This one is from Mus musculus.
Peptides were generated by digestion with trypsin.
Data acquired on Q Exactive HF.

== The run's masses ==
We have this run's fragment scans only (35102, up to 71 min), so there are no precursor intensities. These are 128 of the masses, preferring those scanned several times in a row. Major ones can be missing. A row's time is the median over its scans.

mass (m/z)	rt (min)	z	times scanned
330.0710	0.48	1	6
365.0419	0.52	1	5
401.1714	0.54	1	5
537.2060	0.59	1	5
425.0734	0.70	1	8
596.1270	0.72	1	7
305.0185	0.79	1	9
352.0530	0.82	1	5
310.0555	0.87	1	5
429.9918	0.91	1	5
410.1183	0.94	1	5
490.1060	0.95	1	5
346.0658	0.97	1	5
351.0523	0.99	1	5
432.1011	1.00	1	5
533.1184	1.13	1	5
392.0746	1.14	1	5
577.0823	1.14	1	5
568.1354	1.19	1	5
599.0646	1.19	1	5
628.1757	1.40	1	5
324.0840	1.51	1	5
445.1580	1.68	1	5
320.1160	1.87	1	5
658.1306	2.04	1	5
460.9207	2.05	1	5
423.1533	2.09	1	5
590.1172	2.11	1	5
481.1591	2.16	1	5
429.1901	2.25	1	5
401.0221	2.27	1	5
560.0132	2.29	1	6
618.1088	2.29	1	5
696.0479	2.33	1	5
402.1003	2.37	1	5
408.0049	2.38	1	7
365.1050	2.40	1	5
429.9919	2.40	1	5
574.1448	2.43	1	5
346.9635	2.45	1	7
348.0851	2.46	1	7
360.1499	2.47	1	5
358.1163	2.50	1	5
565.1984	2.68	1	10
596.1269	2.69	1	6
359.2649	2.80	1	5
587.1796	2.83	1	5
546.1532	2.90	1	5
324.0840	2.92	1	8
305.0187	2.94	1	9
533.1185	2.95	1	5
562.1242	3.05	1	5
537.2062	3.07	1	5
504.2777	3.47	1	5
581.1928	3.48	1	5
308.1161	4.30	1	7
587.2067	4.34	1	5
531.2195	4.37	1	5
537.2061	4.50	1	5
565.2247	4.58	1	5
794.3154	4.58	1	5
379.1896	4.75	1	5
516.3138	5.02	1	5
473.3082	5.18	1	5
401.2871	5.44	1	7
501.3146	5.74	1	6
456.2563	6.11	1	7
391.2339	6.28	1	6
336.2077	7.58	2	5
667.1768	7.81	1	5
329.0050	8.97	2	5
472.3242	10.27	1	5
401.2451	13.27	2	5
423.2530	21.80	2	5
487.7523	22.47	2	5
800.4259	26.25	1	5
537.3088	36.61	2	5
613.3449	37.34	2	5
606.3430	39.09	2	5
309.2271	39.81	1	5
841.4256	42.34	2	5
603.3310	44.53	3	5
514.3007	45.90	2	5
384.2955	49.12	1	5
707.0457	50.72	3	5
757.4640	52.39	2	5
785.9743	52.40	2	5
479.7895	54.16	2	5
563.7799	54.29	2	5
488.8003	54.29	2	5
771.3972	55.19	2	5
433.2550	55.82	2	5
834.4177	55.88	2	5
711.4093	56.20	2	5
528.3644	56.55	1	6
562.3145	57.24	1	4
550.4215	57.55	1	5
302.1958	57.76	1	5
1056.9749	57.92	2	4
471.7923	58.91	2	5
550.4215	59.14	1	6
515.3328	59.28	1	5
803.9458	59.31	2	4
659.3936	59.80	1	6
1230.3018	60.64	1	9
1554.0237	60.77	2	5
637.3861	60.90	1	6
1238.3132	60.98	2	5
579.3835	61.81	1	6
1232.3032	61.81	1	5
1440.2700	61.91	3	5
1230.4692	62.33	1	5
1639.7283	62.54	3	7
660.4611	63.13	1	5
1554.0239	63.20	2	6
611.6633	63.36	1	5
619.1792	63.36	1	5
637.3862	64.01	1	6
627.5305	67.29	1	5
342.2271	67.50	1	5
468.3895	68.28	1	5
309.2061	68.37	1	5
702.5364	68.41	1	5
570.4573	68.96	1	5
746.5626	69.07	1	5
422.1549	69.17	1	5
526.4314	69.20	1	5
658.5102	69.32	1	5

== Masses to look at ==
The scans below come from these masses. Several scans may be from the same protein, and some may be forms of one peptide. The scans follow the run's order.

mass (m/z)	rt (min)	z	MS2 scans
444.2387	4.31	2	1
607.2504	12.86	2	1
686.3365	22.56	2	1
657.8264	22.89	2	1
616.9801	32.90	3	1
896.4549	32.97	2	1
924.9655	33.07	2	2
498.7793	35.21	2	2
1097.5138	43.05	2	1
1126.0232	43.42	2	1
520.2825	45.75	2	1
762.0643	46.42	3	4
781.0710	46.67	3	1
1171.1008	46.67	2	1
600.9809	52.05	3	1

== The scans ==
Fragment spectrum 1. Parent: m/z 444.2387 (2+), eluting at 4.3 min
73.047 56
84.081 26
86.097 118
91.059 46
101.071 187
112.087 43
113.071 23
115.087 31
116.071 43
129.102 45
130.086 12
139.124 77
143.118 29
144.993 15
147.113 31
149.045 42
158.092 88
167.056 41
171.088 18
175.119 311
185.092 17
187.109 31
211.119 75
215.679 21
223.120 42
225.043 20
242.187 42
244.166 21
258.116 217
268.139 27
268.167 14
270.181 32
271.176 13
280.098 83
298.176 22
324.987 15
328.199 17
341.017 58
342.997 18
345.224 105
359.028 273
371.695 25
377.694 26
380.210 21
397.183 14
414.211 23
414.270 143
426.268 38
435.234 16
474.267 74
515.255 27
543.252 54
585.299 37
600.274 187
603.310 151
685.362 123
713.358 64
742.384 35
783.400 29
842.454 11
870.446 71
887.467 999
Assignments:
m/z 887.467: parent
m/z 175.119: y1
m/z 101.071: a1
m/z 600.274: b5
m/z 603.310: y5
m/z 685.362: a6
m/z 86.097: imm(L/I)
m/z 345.224: y3
m/z 158.092: y1-NH3
m/z 474.267: y4
m/z 713.358: b6
m/z 543.252: b4
m/z 112.087: imm(R-NH3)
m/z 585.299: y5-H2O
m/z 742.384: y6-NH3
m/z 268.139: b2-NH3
m/z 515.255: a4
m/z 371.695: y6-NH3++
m/z 414.211: b3
m/z 380.210: y6++
m/z 328.199: y3-NH3
m/z 435.234: parent-H2O++
m/z 397.183: b3-NH3
m/z 271.176: y2-NH3
Leading candidate: [Carbamidomethyl]-AREEGIR 0.85
Protein: Collagen alpha-2(VI) chain (Col6a2, Q02788) (or a close relative)

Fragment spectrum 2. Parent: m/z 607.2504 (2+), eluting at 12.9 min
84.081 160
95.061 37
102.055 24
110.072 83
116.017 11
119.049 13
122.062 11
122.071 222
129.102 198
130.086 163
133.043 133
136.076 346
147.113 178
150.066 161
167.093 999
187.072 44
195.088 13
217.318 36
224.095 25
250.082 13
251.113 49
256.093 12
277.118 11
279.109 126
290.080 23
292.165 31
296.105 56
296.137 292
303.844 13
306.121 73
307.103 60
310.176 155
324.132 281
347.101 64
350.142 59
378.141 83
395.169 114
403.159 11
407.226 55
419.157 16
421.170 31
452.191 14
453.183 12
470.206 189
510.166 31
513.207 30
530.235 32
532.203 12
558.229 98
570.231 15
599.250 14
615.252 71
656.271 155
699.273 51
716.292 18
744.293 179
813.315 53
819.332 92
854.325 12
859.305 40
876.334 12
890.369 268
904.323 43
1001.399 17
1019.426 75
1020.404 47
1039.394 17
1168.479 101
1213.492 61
Assignments:
m/z 167.093: a1
m/z 136.076: imm(Y)
m/z 296.137: a2
m/z 324.132: b2
m/z 890.369: y7
m/z 129.102: y1-H2O
m/z 470.206: y3
m/z 744.293: b6
m/z 147.113: y1
m/z 130.086: y1-NH3
m/z 84.081: imm(K-NH3)
m/z 310.176: y2
m/z 656.271: y5
m/z 133.043: imm(C(cam))
m/z 395.169: b3
m/z 558.229: b4
m/z 819.332: y6
m/z 110.072: imm(H)
m/z 306.121: b2-H2O
m/z 615.252: b5
m/z 347.101: internal-GEC[Carbamidomethyl]
m/z 1213.492: parent
m/z 187.072: internal-GE
m/z 904.323: b7
m/z 530.235: a4
m/z 421.170: internal-EAYG
m/z 292.165: y2-H2O
m/z 510.166: internal-YGEC[Carbamidomethyl]
m/z 102.055: imm(E)
m/z 290.080: internal-EC[Carbamidomethyl]
m/z 1001.399: y8-H2O
m/z 599.250: y4
m/z 195.088: b1
m/z 453.183: y3-NH3
m/z 876.334: a7
Leading candidate: [Carbamidomethyl]-HEAYGEC[Carbamidomethyl]YK 0.65 or H[Carbamidomethyl]EAYGEC[Carbamidomethyl]YK 0.25
The site of the modification is ambiguous.
Protein: Collagen alpha-2(VI) chain (Col6a2, Q02788)

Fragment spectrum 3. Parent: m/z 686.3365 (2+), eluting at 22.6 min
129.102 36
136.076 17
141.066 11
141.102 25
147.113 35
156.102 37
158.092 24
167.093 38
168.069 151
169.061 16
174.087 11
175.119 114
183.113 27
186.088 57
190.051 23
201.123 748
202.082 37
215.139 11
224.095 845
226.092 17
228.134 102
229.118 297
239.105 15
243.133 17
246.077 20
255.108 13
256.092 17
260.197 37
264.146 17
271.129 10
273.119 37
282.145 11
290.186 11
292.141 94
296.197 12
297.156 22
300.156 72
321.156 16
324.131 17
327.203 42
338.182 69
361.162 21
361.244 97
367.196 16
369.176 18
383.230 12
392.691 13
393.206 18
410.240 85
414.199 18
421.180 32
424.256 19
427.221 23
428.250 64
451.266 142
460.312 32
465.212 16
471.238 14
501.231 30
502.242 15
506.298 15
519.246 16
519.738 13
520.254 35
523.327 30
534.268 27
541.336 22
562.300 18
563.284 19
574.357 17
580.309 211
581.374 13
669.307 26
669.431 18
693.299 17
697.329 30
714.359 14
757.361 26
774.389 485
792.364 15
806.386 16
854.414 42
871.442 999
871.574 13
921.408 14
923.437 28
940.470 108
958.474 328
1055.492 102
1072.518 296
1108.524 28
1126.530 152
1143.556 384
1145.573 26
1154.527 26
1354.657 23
Assignments:
m/z 871.442: y6
m/z 201.123: a2
m/z 774.389: y5
m/z 1143.556: y9
m/z 958.474: y7
m/z 229.118: b2
m/z 1072.518: y8
m/z 580.309: y4
m/z 1126.530: y9-NH3
m/z 451.266: y3
m/z 175.119: y1
m/z 940.470: y7-H2O
m/z 1055.492: y8-NH3
m/z 292.141: internal-PH[Carbamidomethyl]
m/z 300.156: b3
m/z 338.182: y2
m/z 186.088: internal-AN
m/z 854.414: y6-NH3
m/z 273.119: internal-ANS
m/z 202.082: internal-NS
m/z 421.180: internal-PH[Carbamidomethyl]E
m/z 501.231: b5
m/z 697.329: internal-PH[Carbamidomethyl]ELY
m/z 534.268: internal-PH[Carbamidomethyl]EL
m/z 757.361: y5-NH3
m/z 158.092: y1-NH3
m/z 427.221: y6-H2O++
m/z 563.284: y4-NH3
m/z 562.300: y4-H2O
m/z 414.199: b4
m/z 324.131: internal-H[Carbamidomethyl]E
m/z 264.146: internal-PH[Carbamidomethyl]-CO
m/z 243.133: internal-EL
m/z 136.076: imm(Y)
m/z 321.156: y2-NH3
m/z 792.364: b7
m/z 921.408: b8
m/z 255.108: internal-ANS-H2O
m/z 215.139: internal-EL-CO
m/z 174.087: internal-NS-CO
m/z 282.145: b3-H2O
Leading candidate: DIANSPH[Carbamidomethyl]ELYR 0.75
Protein: Collagen alpha-2(VI) chain (Col6a2, Q02788), if the peptide is right

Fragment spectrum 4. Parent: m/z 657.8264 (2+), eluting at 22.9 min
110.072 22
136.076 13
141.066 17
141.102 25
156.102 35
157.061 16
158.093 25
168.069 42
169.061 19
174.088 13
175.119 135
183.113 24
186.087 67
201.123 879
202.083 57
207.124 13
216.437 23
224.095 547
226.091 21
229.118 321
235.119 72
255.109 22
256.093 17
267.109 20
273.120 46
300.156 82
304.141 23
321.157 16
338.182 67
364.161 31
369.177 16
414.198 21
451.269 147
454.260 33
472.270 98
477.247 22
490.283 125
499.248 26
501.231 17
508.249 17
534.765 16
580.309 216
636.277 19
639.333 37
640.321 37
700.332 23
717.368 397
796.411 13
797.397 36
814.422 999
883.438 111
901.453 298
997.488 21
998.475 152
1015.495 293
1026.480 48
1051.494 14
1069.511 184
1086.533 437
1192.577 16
Assignments:
m/z 814.422: y6
m/z 201.123: a2
m/z 1086.533: y9
m/z 717.368: y5
m/z 229.118: b2
m/z 901.453: y7
m/z 1015.495: y8
m/z 580.309: y4
m/z 1069.511: y9-NH3
m/z 998.475: y8-NH3
m/z 451.269: y3
m/z 175.119: y1
m/z 883.438: y7-H2O
m/z 300.156: b3
m/z 235.119: internal-PH
m/z 186.087: internal-AN
m/z 338.182: y2
m/z 202.083: internal-NS
m/z 273.120: internal-ANS
m/z 797.397: y6-NH3
m/z 364.161: internal-PHE
m/z 499.248: y8-H2O++
m/z 158.093: y1-NH3
m/z 477.247: internal-PHEL
m/z 255.109: internal-ANS-H2O
m/z 110.072: imm(H)
m/z 414.198: b4
m/z 997.488: y8-H2O
m/z 267.109: internal-HE
m/z 501.231: b5
m/z 508.249: y8++
m/z 321.157: y2-NH3
m/z 534.765: y9-H2O++
m/z 136.076: imm(Y)
m/z 796.411: y6-H2O
m/z 207.124: internal-PH-CO
m/z 174.088: internal-NS-CO
Leading candidate: DIANSPHELYR 0.99
Protein: Collagen alpha-2(VI) chain (Col6a2, Q02788)

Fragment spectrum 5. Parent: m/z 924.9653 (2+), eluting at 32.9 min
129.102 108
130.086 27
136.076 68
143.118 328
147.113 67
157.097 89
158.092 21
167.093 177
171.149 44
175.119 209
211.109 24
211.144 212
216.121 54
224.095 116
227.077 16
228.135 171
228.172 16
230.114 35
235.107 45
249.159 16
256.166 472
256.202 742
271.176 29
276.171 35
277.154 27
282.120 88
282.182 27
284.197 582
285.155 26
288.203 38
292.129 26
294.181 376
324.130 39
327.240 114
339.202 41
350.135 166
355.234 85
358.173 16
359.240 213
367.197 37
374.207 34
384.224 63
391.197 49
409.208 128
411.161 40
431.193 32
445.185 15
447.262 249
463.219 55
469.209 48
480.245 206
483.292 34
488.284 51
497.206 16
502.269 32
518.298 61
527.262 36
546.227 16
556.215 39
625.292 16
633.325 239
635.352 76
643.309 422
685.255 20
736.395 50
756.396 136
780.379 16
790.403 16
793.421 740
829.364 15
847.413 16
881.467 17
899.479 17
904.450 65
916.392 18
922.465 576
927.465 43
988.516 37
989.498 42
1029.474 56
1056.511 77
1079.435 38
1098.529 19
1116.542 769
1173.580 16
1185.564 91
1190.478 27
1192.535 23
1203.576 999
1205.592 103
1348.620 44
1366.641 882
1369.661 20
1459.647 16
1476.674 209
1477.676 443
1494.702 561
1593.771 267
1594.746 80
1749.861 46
Assignments:
m/z 1203.576: y10
m/z 1366.641: y11
m/z 1116.542: y9
m/z 793.421: y7
m/z 922.465: y8
m/z 1494.702: y12
m/z 256.166: b3
m/z 1477.676: y12-NH3
m/z 1593.771: y13
m/z 359.240: y3
m/z 1476.674: y12-H2O
m/z 175.119: y1
m/z 228.135: internal-VQ
m/z 327.240: a4
m/z 129.102: a2
m/z 1185.564: y10-H2O
m/z 157.097: b2
m/z 282.120: internal-SH[Carbamidomethyl]
m/z 355.234: b4
m/z 1056.511: b9
m/z 635.352: y5
m/z 136.076: imm(Y)
m/z 904.450: y8-H2O
m/z 384.224: internal-GVVQ
m/z 488.284: y4
m/z 736.395: y6
m/z 391.197: internal-VQY
m/z 1749.861: y15
m/z 1348.620: y11-H2O
m/z 927.465: b8
m/z 411.161: internal-SH[Carbamidomethyl]E
m/z 324.130: internal-H[Carbamidomethyl]E
m/z 288.203: y2
m/z 483.292: b5
m/z 271.176: y2-NH3
m/z 292.129: internal-QY
m/z 158.092: y1-NH3
m/z 1098.529: y9-H2O
m/z 899.479: a8
m/z 228.172: a3
m/z 445.185: internal-YSH[Carbamidomethyl]
Leading candidate: VGVVQYSH[Carbamidomethyl]EGTFEAIR 0.75
Protein: Collagen alpha-2(VI) chain (Col6a2, Q02788), if the peptide is right

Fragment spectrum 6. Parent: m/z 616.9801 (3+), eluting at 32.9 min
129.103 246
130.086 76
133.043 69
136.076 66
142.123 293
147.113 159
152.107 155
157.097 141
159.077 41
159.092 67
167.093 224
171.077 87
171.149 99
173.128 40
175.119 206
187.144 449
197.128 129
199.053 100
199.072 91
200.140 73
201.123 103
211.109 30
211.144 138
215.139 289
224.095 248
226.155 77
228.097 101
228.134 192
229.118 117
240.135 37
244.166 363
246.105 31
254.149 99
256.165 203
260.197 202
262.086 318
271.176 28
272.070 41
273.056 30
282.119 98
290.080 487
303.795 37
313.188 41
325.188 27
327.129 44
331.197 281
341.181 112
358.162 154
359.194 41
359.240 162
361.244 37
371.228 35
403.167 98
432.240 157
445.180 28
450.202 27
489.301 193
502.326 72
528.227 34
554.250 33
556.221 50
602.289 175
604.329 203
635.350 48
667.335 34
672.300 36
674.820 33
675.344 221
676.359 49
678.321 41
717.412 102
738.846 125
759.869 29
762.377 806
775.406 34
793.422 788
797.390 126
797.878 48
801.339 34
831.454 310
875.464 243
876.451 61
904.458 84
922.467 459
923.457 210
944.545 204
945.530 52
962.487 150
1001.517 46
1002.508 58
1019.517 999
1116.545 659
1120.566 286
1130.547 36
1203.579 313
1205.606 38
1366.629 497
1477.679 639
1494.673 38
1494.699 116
Assignments:
m/z 793.422: y7
m/z 1116.545: y9
m/z 1477.679: y12-NH3
m/z 1366.629: y11
m/z 922.467: y8
m/z 1203.579: y10
m/z 129.103: a2
m/z 175.119: y1
m/z 256.165: b3
m/z 602.289: y10++
m/z 359.240: y3
m/z 157.097: b2
m/z 797.390: y13++
m/z 738.846: y12-H2O++
m/z 1494.699: y12
m/z 904.458: y8-H2O
m/z 136.076: imm(Y)
m/z 635.350: y5
m/z 775.406: y7-H2O
m/z 674.820: y11-H2O++
m/z 445.180: internal-YSH[Carbamidomethyl]
m/z 271.176: y2-NH3
Leading candidate: VGVVQYSH[Carbamidomethyl]EGTFEAIR 0.90
Protein: Collagen alpha-2(VI) chain (Col6a2, Q02788)

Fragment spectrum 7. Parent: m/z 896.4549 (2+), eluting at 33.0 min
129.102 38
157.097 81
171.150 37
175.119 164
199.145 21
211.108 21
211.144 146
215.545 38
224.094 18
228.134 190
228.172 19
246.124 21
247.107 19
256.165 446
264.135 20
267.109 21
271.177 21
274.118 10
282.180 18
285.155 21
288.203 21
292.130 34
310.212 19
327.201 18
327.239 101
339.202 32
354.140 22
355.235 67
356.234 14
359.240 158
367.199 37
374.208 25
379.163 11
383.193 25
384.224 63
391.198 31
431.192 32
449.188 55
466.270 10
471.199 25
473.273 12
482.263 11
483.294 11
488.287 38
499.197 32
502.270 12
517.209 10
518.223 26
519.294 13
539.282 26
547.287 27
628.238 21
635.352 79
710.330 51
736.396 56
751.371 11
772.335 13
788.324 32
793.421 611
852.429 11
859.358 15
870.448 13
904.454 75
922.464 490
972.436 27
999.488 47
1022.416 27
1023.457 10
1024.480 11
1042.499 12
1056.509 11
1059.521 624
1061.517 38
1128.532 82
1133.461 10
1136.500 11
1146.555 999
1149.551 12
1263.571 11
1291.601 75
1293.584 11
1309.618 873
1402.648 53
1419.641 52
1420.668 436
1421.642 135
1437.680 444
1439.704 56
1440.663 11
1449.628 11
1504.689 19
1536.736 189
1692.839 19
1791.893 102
Compared with scan 6, the neutral mass is about 57.02 Da lighter. The peaks in common include scan 6's b2, b3, y1, y3, y5, y7 and y8. Shifted by that mass: scan 6's y9 to 1059.521, y10 to 1146.555, y11 to 1309.618, y12 to 1437.680.
Assignments:
m/z 1146.555: y10
m/z 1309.618: y11
m/z 1059.521: y9
m/z 793.421: y7
m/z 922.464: y8
m/z 256.165: b3
m/z 1437.680: y12
m/z 228.134: internal-VQ
m/z 1536.736: y13
m/z 175.119: y1
m/z 359.240: y3
m/z 1791.893: parent
m/z 327.239: a4
m/z 157.097: b2
m/z 635.352: y5
m/z 904.454: y8-H2O
m/z 1291.601: y11-H2O
m/z 355.235: b4
m/z 384.224: internal-GVVQ
m/z 736.396: y6
m/z 710.330: y12-H2O++
m/z 999.488: b9
m/z 129.102: a2
m/z 488.287: y4
m/z 171.150: internal-VV-CO
m/z 292.130: internal-QY
m/z 391.198: internal-VQY
m/z 354.140: internal-SHE
m/z 199.145: internal-VV
m/z 288.203: y2
m/z 271.177: y2-NH3
m/z 267.109: internal-HE
m/z 264.135: internal-QY-CO
m/z 1692.839: y15
m/z 228.172: a3
m/z 327.201: internal-VVQ
m/z 870.448: b8
m/z 1042.499: y9-NH3
m/z 483.294: b5
m/z 379.163: internal-QYS
m/z 852.429: b8-H2O
m/z 1056.509: b10
m/z 466.270: b5-NH3
Leading candidate: VGVVQYSHEGTFEAIR 0.99
Protein: Collagen alpha-2(VI) chain (Col6a2, Q02788)

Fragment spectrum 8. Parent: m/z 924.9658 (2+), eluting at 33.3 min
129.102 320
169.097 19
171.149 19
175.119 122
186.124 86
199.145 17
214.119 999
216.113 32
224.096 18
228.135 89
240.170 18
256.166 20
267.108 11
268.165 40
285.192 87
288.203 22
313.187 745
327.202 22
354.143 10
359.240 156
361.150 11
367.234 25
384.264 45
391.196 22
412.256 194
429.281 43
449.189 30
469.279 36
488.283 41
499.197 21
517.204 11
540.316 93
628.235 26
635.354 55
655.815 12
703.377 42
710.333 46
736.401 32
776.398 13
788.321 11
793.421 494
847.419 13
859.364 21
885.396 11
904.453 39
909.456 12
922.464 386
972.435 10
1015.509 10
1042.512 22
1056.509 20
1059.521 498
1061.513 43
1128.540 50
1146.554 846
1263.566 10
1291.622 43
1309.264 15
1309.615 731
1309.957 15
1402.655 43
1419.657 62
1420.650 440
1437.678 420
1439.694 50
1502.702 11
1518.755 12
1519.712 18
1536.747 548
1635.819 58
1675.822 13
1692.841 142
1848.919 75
Same neutral mass as scan 6, at another charge and at about the same time. A modification may sit on another residue here, which would move the fragments between the two sites. Recurring here: that scan's y1, y3, y5, y7 and y8.
Assignments:
m/z 214.119: b2
m/z 1146.554: y10
m/z 313.187: b3
m/z 1309.615: y11
m/z 1536.747: y13
m/z 1059.521: y9
m/z 793.421: y7
m/z 1420.650: y12-NH3
m/z 1437.678: y12
m/z 922.464: y8
m/z 129.102: a1
m/z 412.256: b4
m/z 359.240: y3
m/z 1692.841: y15
m/z 175.119: y1
m/z 540.316: b5
m/z 228.135: internal-VQ
m/z 285.192: a3
m/z 186.124: a2
m/z 1848.919: parent
m/z 1419.657: y12-H2O
m/z 1635.819: y14
m/z 635.354: y5
m/z 1128.540: y10-H2O
m/z 710.333: y12-H2O++
m/z 384.264: a4
m/z 703.377: b6
m/z 488.283: y4
m/z 904.453: y8-H2O
m/z 736.401: y6
m/z 327.202: internal-VVQ
m/z 288.203: y2
m/z 391.196: internal-VQY
m/z 256.166: internal-GVV
m/z 1056.509: b9
m/z 171.149: internal-VV-CO
m/z 1519.712: y13-NH3
m/z 199.145: internal-VV
m/z 1675.822: y15-NH3
m/z 776.398: y7-NH3
m/z 909.456: b8-H2O
m/z 517.204: internal-YSHE
m/z 267.108: internal-HE
m/z 354.143: internal-SHE
Leading candidate: [Carbamidomethyl]-VGVVQYSHEGTFEAIR 0.90
Protein: Collagen alpha-2(VI) chain (Col6a2, Q02788)

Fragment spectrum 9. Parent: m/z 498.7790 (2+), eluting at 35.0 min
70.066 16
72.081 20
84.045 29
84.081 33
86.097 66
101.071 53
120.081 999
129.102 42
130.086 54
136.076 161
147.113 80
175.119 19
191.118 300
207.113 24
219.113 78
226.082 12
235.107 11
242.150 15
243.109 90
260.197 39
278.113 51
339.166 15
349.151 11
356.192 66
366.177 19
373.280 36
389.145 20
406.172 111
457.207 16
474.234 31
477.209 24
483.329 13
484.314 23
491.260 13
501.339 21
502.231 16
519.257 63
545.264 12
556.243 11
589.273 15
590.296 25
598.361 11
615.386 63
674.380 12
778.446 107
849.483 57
Assignments:
m/z 120.081: imm(F)
m/z 191.118: a2
m/z 136.076: imm(Y)
m/z 406.172: internal-YNQ
m/z 778.446: y6
m/z 243.109: internal-NQ
m/z 147.113: y1
m/z 219.113: b2
m/z 356.192: internal-NQL
m/z 86.097: imm(L/I)
m/z 519.257: internal-YNQL
m/z 615.386: y5
m/z 849.483: y7
m/z 130.086: y1-NH3
m/z 101.071: imm(Q)
m/z 278.113: internal-YN
m/z 129.102: y1-H2O
m/z 260.197: y2
m/z 373.280: y3
m/z 84.081: imm(K-NH3)
m/z 84.045: imm(Q-NH3)
m/z 477.209: internal-AYNQ
m/z 207.113: internal-AY-CO
m/z 484.314: y4-NH3
m/z 501.339: y4
m/z 242.150: internal-QL
m/z 483.329: y4-H2O
m/z 598.361: y5-NH3
m/z 235.107: internal-AY
m/z 349.151: internal-AYN
Leading candidate: FAYNQLIK 0.99
Protein: Collagen alpha-2(VI) chain (Col6a2, Q02788)

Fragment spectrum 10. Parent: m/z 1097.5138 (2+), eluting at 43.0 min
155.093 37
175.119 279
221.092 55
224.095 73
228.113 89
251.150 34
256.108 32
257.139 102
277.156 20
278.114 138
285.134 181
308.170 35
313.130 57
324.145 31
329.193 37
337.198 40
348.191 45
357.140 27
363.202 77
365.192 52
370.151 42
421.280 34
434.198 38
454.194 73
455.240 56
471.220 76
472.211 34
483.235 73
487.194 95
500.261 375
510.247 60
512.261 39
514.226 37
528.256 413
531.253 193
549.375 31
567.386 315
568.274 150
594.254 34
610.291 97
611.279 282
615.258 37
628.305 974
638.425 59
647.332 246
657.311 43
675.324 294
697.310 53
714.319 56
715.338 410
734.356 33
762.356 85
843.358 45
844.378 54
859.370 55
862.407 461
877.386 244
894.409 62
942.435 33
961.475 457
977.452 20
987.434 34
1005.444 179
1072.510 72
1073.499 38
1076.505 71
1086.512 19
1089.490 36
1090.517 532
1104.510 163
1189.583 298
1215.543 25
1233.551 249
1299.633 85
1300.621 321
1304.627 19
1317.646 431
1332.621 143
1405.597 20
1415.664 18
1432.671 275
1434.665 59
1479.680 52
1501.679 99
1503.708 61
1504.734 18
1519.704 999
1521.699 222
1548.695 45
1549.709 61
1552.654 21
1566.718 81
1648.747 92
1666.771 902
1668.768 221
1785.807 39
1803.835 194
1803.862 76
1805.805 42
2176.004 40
Assignments:
m/z 1519.704: y14
m/z 628.305: y6
m/z 1666.771: y15
m/z 1090.517: y10
m/z 862.407: y8
m/z 961.475: y9
m/z 1317.646: y12
m/z 528.256: b5
m/z 715.338: y7
m/z 500.261: a5
m/z 1300.621: y12-NH3
m/z 1189.583: y11
m/z 675.324: b6
m/z 611.279: y6-NH3
m/z 175.119: y1
m/z 1432.671: y13
m/z 1233.551: b11
m/z 647.332: a6
m/z 877.386: b8
m/z 1803.835: y16
m/z 531.253: y5
m/z 285.134: internal-HF
m/z 1005.444: b9
m/z 1104.510: b10
m/z 1332.621: b12
m/z 278.114: b3
m/z 257.139: internal-HF-CO
m/z 1501.679: y14-H2O
m/z 610.291: y6-H2O
m/z 487.194: internal-HFSD
m/z 1648.747: y15-H2O
m/z 762.356: b7
m/z 1299.633: y12-H2O
m/z 1566.718: b14
m/z 454.194: internal-PPGSD
m/z 1072.510: y10-H2O
m/z 1549.709: b14-NH3
m/z 510.247: b5-H2O
m/z 455.240: internal-GLHF
m/z 859.370: b8-H2O
m/z 221.092: b2
m/z 365.192: internal-GGLH
m/z 1479.680: b13
m/z 657.311: b6-H2O
m/z 1785.807: y16-H2O
m/z 1073.499: y10-NH3
m/z 434.198: y4
m/z 514.226: y5-NH3
m/z 308.170: internal-GLH
m/z 251.150: internal-LH
m/z 987.434: b9-H2O
m/z 357.140: internal-PGSD
m/z 1215.543: b11-H2O
m/z 977.452: a9
m/z 1304.627: a12
Leading candidate: YGGLHFSDQVEVFSPPGSDR 0.99
Protein: Collagen alpha-2(VI) chain (Col6a2, Q02788)

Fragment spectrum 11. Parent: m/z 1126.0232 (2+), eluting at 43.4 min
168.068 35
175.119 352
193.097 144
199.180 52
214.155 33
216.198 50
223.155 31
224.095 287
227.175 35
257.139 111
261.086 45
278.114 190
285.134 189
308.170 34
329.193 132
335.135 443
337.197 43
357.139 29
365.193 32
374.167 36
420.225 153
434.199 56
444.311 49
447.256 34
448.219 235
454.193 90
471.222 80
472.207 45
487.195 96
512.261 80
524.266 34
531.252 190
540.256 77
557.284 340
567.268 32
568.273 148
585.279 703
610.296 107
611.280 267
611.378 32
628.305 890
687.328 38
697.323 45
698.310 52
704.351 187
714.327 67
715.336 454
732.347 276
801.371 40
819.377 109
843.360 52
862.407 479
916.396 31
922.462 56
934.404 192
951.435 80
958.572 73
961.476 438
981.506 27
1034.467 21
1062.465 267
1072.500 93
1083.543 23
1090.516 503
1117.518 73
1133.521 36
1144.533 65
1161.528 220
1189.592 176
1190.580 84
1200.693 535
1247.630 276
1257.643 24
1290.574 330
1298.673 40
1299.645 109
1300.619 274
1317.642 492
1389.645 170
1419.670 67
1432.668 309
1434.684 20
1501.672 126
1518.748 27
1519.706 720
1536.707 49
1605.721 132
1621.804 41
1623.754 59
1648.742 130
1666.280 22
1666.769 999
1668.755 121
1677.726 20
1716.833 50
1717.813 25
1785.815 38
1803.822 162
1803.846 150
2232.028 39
Relative to scan 10, the neutral mass is about 57.02 Da heavier. Recurring here: scan 10's y9, y10, y11, y12, y13, y14, y15 and y16. Moved by the same mass: that scan's b2 to 278.114, b3 to 335.135, b5 to 585.279, b6 to 732.347, b7 to 819.377.
Assignments:
m/z 1666.769: y15
m/z 628.305: y6
m/z 1519.706: y14
m/z 585.279: b5
m/z 1090.516: y10
m/z 1317.642: y12
m/z 862.407: y8
m/z 715.336: y7
m/z 335.135: b3
m/z 961.476: y9
m/z 175.119: y1
m/z 557.284: a5
m/z 1290.574: b11
m/z 1432.668: y13
m/z 732.347: b6
m/z 1300.619: y12-NH3
m/z 1062.465: b9
m/z 611.280: y6-NH3
m/z 448.219: b4
m/z 1161.528: b10
m/z 934.404: b8
m/z 278.114: b2
m/z 531.252: y5
m/z 285.134: internal-HF
m/z 704.351: a6
m/z 1189.592: y11
m/z 1389.645: b12
m/z 1803.822: y16
m/z 420.225: a4
m/z 193.097: a1
m/z 1605.721: b14-H2O
m/z 257.139: internal-HF-CO
m/z 819.377: b7
m/z 610.296: y6-H2O
m/z 487.195: internal-HFSD
m/z 1072.500: y10-H2O
m/z 454.193: internal-PPGSD
m/z 1117.518: parent-NH3++
m/z 1623.754: b14
m/z 434.199: y4
m/z 698.310: y7-NH3
m/z 1536.707: b13
m/z 697.323: y7-H2O
m/z 472.207: internal-DQVE
m/z 801.371: b7-H2O
m/z 1785.815: y16-H2O
m/z 308.170: internal-GLH
m/z 365.193: internal-GGLH
m/z 567.268: b5-H2O
m/z 916.396: b8-H2O
m/z 357.139: internal-PGSD
m/z 1034.467: a9
Leading candidate: [Carbamidomethyl]-YGGLHFSDQVEVFSPPGSDR 0.75
Protein: Collagen alpha-2(VI) chain (Col6a2, Q02788), if the peptide is right

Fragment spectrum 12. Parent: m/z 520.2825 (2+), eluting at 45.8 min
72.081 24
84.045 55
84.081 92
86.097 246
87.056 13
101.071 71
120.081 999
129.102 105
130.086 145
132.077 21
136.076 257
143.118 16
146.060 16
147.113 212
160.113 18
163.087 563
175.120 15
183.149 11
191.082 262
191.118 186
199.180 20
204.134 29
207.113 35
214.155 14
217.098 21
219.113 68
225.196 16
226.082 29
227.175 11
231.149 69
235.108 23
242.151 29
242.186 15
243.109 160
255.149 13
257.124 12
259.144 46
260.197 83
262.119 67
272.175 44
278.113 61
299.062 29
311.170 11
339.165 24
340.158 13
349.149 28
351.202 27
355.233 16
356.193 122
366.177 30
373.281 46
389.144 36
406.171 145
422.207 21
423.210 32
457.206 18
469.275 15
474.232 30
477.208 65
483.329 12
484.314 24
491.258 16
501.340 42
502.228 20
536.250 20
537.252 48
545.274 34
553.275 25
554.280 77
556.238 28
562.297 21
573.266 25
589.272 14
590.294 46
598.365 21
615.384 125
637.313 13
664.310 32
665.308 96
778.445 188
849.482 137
Relative to scan 9, the neutral mass is about 43.01 Da heavier. Shared peaks include scan 9's y1, y2, y3, y4, y5, y6 and y7. Moved by the same mass: scan 9's b2 to 262.119.
Assignments:
m/z 120.081: imm(F)
m/z 163.087: a1
m/z 191.082: b1
m/z 136.076: imm(Y)
m/z 86.097: imm(L/I)
m/z 147.113: y1
m/z 778.445: y6
m/z 243.109: internal-NQ
m/z 130.086: y1-NH3
m/z 406.171: internal-YNQ
m/z 849.482: y7
m/z 615.384: y5
m/z 356.193: internal-NQL
m/z 129.102: y1-H2O
m/z 84.081: imm(K-NH3)
m/z 260.197: y2
m/z 101.071: imm(Q)
m/z 262.119: b2
m/z 477.208: internal-AYNQ
m/z 278.113: internal-YN
m/z 84.045: imm(Q-NH3)
m/z 373.281: y3
m/z 501.340: y4
m/z 207.113: internal-AY-CO
m/z 242.151: internal-QL
m/z 349.149: internal-AYN
m/z 484.314: y4-NH3
m/z 235.108: internal-AY
m/z 199.180: internal-LI-CO
m/z 355.233: internal-QLI
m/z 242.186: y2-H2O
m/z 469.275: internal-NQLI
m/z 214.155: internal-QL-CO
m/z 87.056: imm(N)
m/z 483.329: y4-H2O
m/z 227.175: internal-LI
Leading candidate: [Carbamyl]-FAYNQLIK 0.90
Protein: Collagen alpha-2(VI) chain (Col6a2, Q02788)

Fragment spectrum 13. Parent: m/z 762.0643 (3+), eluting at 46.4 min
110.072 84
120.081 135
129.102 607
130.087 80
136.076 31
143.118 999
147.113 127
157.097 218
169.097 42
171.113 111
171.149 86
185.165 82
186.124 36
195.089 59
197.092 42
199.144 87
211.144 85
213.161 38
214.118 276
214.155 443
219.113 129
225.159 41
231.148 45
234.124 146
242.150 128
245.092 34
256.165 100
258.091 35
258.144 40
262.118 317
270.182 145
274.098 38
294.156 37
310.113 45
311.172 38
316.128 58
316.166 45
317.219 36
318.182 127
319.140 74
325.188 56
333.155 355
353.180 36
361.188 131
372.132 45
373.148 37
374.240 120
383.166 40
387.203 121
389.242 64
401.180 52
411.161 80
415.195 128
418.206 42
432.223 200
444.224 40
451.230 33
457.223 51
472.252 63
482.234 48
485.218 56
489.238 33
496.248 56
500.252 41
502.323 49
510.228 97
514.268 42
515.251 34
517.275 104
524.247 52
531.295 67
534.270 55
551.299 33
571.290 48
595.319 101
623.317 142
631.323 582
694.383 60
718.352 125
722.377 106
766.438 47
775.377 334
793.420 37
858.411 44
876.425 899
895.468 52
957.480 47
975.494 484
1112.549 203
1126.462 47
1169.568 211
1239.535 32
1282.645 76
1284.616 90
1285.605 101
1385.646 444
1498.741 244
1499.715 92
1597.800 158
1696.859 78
Assignments:
m/z 143.118: internal-AV-CO
m/z 876.425: y9
m/z 129.102: a2
m/z 631.323: y6
m/z 975.494: y10
m/z 1385.646: y14
m/z 333.155: internal-NFA
m/z 775.377: y8
m/z 262.118: internal-NF
m/z 214.118: internal-VN
m/z 1498.741: y15
m/z 157.097: b2
m/z 1169.568: y12
m/z 1112.549: y11
m/z 432.223: internal-VNFA
m/z 1597.800: y16
m/z 234.124: internal-NF-CO
m/z 270.182: internal-AVV
m/z 120.081: imm(F)
m/z 361.188: internal-VNF
m/z 219.113: internal-FA
m/z 147.113: y1
m/z 318.182: internal-FAV
m/z 718.352: y7
m/z 374.240: y4
m/z 171.113: internal-AV
m/z 517.275: b5
m/z 256.165: b3
m/z 199.144: internal-VV
m/z 171.149: internal-VV-CO
m/z 110.072: imm(H)
m/z 185.165: internal-VI-CO
m/z 130.087: y1-NH3
m/z 411.161: internal-TDGH
m/z 1696.859: y17
m/z 195.089: internal-GH
m/z 485.218: internal-PC[Carbamidomethyl]GGI
m/z 534.270: y5
m/z 571.290: b6-NH3
m/z 957.480: y10-H2O
m/z 310.113: internal-DGH
m/z 372.132: internal-PC[Carbamidomethyl]GG
m/z 316.166: y6++
m/z 858.411: y9-H2O
m/z 500.252: b5-NH3
m/z 258.144: internal-VTG
m/z 213.161: internal-VI
m/z 294.156: internal-GHV
m/z 186.124: internal-VN-CO
m/z 317.219: y3
m/z 353.180: b4-NH3
m/z 258.091: internal-PC[Carbamidomethyl]
Leading candidate: GVVNFAVVITDGHVTGSPC[Carbamidomethyl]GGIK 0.99
Protein: Collagen alpha-2(VI) chain (Col6a2, Q02788)

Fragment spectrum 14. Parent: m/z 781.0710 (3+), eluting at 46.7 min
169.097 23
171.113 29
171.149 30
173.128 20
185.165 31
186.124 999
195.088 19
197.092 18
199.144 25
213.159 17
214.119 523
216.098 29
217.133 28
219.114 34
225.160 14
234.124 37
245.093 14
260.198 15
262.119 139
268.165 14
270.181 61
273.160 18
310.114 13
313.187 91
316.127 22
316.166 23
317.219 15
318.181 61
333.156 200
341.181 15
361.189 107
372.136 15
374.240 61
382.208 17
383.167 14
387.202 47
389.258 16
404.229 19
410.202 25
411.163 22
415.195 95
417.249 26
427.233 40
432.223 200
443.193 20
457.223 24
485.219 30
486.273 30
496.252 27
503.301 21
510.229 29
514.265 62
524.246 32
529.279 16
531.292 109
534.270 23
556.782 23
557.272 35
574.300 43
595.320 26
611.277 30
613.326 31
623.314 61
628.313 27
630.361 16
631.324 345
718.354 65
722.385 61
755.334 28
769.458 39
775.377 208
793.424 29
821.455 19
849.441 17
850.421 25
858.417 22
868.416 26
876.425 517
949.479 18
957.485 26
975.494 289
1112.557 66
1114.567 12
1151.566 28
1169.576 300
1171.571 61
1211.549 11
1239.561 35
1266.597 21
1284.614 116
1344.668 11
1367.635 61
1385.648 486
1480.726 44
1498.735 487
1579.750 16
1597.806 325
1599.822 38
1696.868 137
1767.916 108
Assignments:
m/z 186.124: a2
m/z 214.119: b2
m/z 876.425: y9
m/z 1498.735: y15
m/z 1385.648: y14
m/z 631.324: y6
m/z 1597.806: y16
m/z 1169.576: y12
m/z 975.494: y10
m/z 775.377: y8
m/z 432.223: internal-VNFA
m/z 333.156: internal-NFA
m/z 262.119: internal-NF
m/z 1696.868: y17
m/z 1284.614: y13
m/z 1767.916: y18
m/z 361.189: internal-VNF
m/z 313.187: b3
m/z 1112.557: y11
m/z 718.354: y7
m/z 270.181: internal-AVV
m/z 374.240: y4
m/z 318.181: internal-FAV
m/z 1367.635: y14-H2O
m/z 1480.726: y15-H2O
m/z 574.300: b5
m/z 427.233: b4
m/z 234.124: internal-NF-CO
m/z 557.272: b5-NH3
m/z 219.114: internal-FA
m/z 185.165: internal-VI-CO
m/z 171.149: internal-VV-CO
m/z 485.219: internal-PC[Carbamidomethyl]GGI
m/z 171.113: internal-AV
m/z 1151.566: y12-H2O
m/z 628.313: b6-NH3
m/z 417.249: internal-FAVV
m/z 957.485: y10-H2O
m/z 410.202: b4-NH3
m/z 199.144: internal-VV
m/z 534.270: y5
m/z 316.166: y6++
m/z 556.782: y11++
m/z 411.163: internal-TDGH
m/z 858.417: y9-H2O
m/z 1266.597: y13-H2O
m/z 195.088: internal-GH
m/z 949.479: y19-NH3++
m/z 213.159: internal-VI
m/z 317.219: y3
m/z 260.198: y2
m/z 372.136: internal-PC[Carbamidomethyl]GG
m/z 310.114: internal-DGH
Leading candidate: [Carbamidomethyl]-GVVNFAVVITDGHVTGSPC[Carbamidomethyl]GGIK 0.50
Protein: Collagen alpha-2(VI) chain (Col6a2, Q02788), if the peptide is right

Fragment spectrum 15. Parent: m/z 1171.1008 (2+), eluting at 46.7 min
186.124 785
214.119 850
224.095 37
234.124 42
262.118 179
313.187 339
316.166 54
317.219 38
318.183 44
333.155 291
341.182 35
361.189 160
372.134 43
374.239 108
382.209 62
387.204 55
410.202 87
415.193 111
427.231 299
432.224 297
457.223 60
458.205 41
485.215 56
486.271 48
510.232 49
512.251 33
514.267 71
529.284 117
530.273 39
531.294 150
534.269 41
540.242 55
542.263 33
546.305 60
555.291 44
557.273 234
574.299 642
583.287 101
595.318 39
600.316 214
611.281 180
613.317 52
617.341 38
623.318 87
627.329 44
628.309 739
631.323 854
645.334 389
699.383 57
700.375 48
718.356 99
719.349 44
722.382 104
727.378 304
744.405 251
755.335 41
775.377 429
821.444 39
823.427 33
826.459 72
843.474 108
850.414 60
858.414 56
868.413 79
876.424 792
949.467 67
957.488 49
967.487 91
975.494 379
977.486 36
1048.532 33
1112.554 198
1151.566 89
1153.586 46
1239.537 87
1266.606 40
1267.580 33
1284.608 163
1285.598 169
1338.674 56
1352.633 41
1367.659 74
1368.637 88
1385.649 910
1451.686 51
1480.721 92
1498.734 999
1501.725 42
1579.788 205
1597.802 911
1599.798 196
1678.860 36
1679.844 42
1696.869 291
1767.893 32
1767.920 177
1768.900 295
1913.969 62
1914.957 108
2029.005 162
Against scan 13, the neutral mass is about 57.02 Da heavier. Shared peaks include that scan's y8, y9, y10, y11, y14, y15, y16 and y17. Shifted by that mass: scan 13's b2 to 214.119, b3 to 313.187, b5 to 574.299.
Assignments:
m/z 1498.734: y15
m/z 1597.802: y16
m/z 1385.649: y14
m/z 631.323: y6
m/z 214.119: b2
m/z 876.424: y9
m/z 186.124: a2
m/z 628.309: b6-NH3
m/z 574.299: b5
m/z 775.377: y8
m/z 645.334: b6
m/z 975.494: y10
m/z 313.187: b3
m/z 727.378: b7-NH3
m/z 427.231: b4
m/z 432.224: internal-VNFA
m/z 333.155: internal-NFA
m/z 1696.869: y17
m/z 744.405: b7
m/z 557.273: b5-NH3
m/z 1579.788: y16-H2O
m/z 1112.554: y11
m/z 262.118: internal-NF
m/z 1284.608: y13
m/z 2029.005: y20
m/z 361.189: internal-VNF
m/z 843.474: b8
m/z 374.239: y4
m/z 718.356: y7
m/z 1480.721: y15-H2O
m/z 1151.566: y12-H2O
m/z 410.202: b4-NH3
m/z 546.305: a5
m/z 485.215: internal-PC[Carbamidomethyl]GGI
m/z 858.414: y9-H2O
m/z 957.488: y10-H2O
m/z 627.329: b6-H2O
m/z 318.183: internal-FAV
m/z 372.134: internal-PC[Carbamidomethyl]GG
m/z 234.124: internal-NF-CO
m/z 1679.844: y17-NH3
m/z 534.269: y5
m/z 317.219: y3
m/z 617.341: a6
m/z 1678.860: y17-H2O
m/z 1267.580: y13-NH3
m/z 1767.893: y18
Leading candidate: [Carbamidomethyl]-GVVNFAVVITDGHVTGSPC[Carbamidomethyl]GGIK 0.70
Protein: Collagen alpha-2(VI) chain (Col6a2, Q02788), if the peptide is right

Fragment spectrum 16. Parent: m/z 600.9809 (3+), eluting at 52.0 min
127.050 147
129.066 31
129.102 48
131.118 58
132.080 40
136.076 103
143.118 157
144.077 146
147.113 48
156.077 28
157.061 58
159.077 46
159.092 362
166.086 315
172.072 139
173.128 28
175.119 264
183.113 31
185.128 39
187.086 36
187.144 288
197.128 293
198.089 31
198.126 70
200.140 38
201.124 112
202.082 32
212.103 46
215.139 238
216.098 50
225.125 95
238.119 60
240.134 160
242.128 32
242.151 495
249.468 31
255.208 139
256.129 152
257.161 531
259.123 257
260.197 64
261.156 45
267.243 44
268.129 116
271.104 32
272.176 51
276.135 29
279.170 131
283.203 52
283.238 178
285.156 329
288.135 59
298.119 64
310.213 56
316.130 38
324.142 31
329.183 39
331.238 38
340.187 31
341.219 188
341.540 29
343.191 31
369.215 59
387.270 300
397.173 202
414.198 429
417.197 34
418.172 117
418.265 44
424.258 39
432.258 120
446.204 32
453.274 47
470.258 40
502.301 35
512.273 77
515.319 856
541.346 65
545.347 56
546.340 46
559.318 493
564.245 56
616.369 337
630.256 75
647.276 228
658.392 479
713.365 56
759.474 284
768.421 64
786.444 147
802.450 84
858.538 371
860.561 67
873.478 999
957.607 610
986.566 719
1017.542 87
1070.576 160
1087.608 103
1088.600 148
Assignments:
m/z 515.319: y5
m/z 257.161: a2
m/z 242.151: internal-IAG
m/z 414.198: b3
m/z 159.092: imm(W)
m/z 616.369: y6
m/z 285.156: b2
m/z 397.173: b3-NH3
m/z 1070.576: y11-H2O
m/z 256.129: internal-PSA
m/z 144.077: a1
m/z 172.072: b1
m/z 268.129: b2-NH3
m/z 201.124: y4-NH3++
m/z 1017.542: y10
m/z 802.450: y7
m/z 260.197: y2
m/z 238.119: internal-PSA-H2O
m/z 369.215: internal-PSAL
m/z 713.365: b5
m/z 216.098: internal-GGT
m/z 129.102: y1-H2O
m/z 147.113: y1
m/z 418.265: y4
m/z 331.238: y3
m/z 446.204: internal-GTWT
m/z 198.089: internal-GGT-H2O
Leading candidate: [Carbamidomethyl]-NLEWIAGGTWTPSALK 0.90
Protein: Collagen alpha-2(VI) chain (Col6a2, Q02788)

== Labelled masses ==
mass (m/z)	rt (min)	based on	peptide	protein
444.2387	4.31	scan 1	[Carbamidomethyl]-AREEGIR	Col6a2 (or a close relative)
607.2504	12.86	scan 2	[Carbamidomethyl]-HEAYGEC[Carbamidomethyl]YK (site uncertain)	Col6a2
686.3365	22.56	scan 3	DIANSPH[Carbamidomethyl]ELYR (uncertain)	Col6a2, if the peptide is right
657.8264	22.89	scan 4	DIANSPHELYR	Col6a2
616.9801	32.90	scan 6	VGVVQYSH[Carbamidomethyl]EGTFEAIR	Col6a2
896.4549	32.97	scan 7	VGVVQYSHEGTFEAIR	Col6a2
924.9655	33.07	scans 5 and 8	[Carbamidomethyl]-VGVVQYSHEGTFEAIR	Col6a2
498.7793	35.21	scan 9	FAYNQLIK	Col6a2
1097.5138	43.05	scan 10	YGGLHFSDQVEVFSPPGSDR	Col6a2
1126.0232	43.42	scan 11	[Carbamidomethyl]-YGGLHFSDQVEVFSPPGSDR (uncertain)	Col6a2, if the peptide is right
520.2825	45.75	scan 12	[Carbamyl]-FAYNQLIK	Col6a2
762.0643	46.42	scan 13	GVVNFAVVITDGHVTGSPC[Carbamidomethyl]GGIK	Col6a2
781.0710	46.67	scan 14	[Carbamidomethyl]-GVVNFAVVITDGHVTGSPC[Carbamidomethyl]GGIK (only a guess)	Col6a2, if the peptide is right
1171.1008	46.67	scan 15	[Carbamidomethyl]-GVVNFAVVITDGHVTGSPC[Carbamidomethyl]GGIK (uncertain)	Col6a2, if the peptide is right
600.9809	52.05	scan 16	[Carbamidomethyl]-NLEWIAGGTWTPSALK	Col6a2

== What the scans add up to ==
- Scans 1, 2, 4, 6, 7, 8, 9, 10, 12, 13 and 16: 8 peptides of Collagen alpha-2(VI) chain (Col6a2, Q02788). These scans cover residues 111-130, 167-189, 195-201, 218-228, 255-263, 675-690 and 708-731 of its 1034 residues. 1 of the peptides could also come from a close relative. Scans 3, 5, 11, 14 and 15 may belong here too.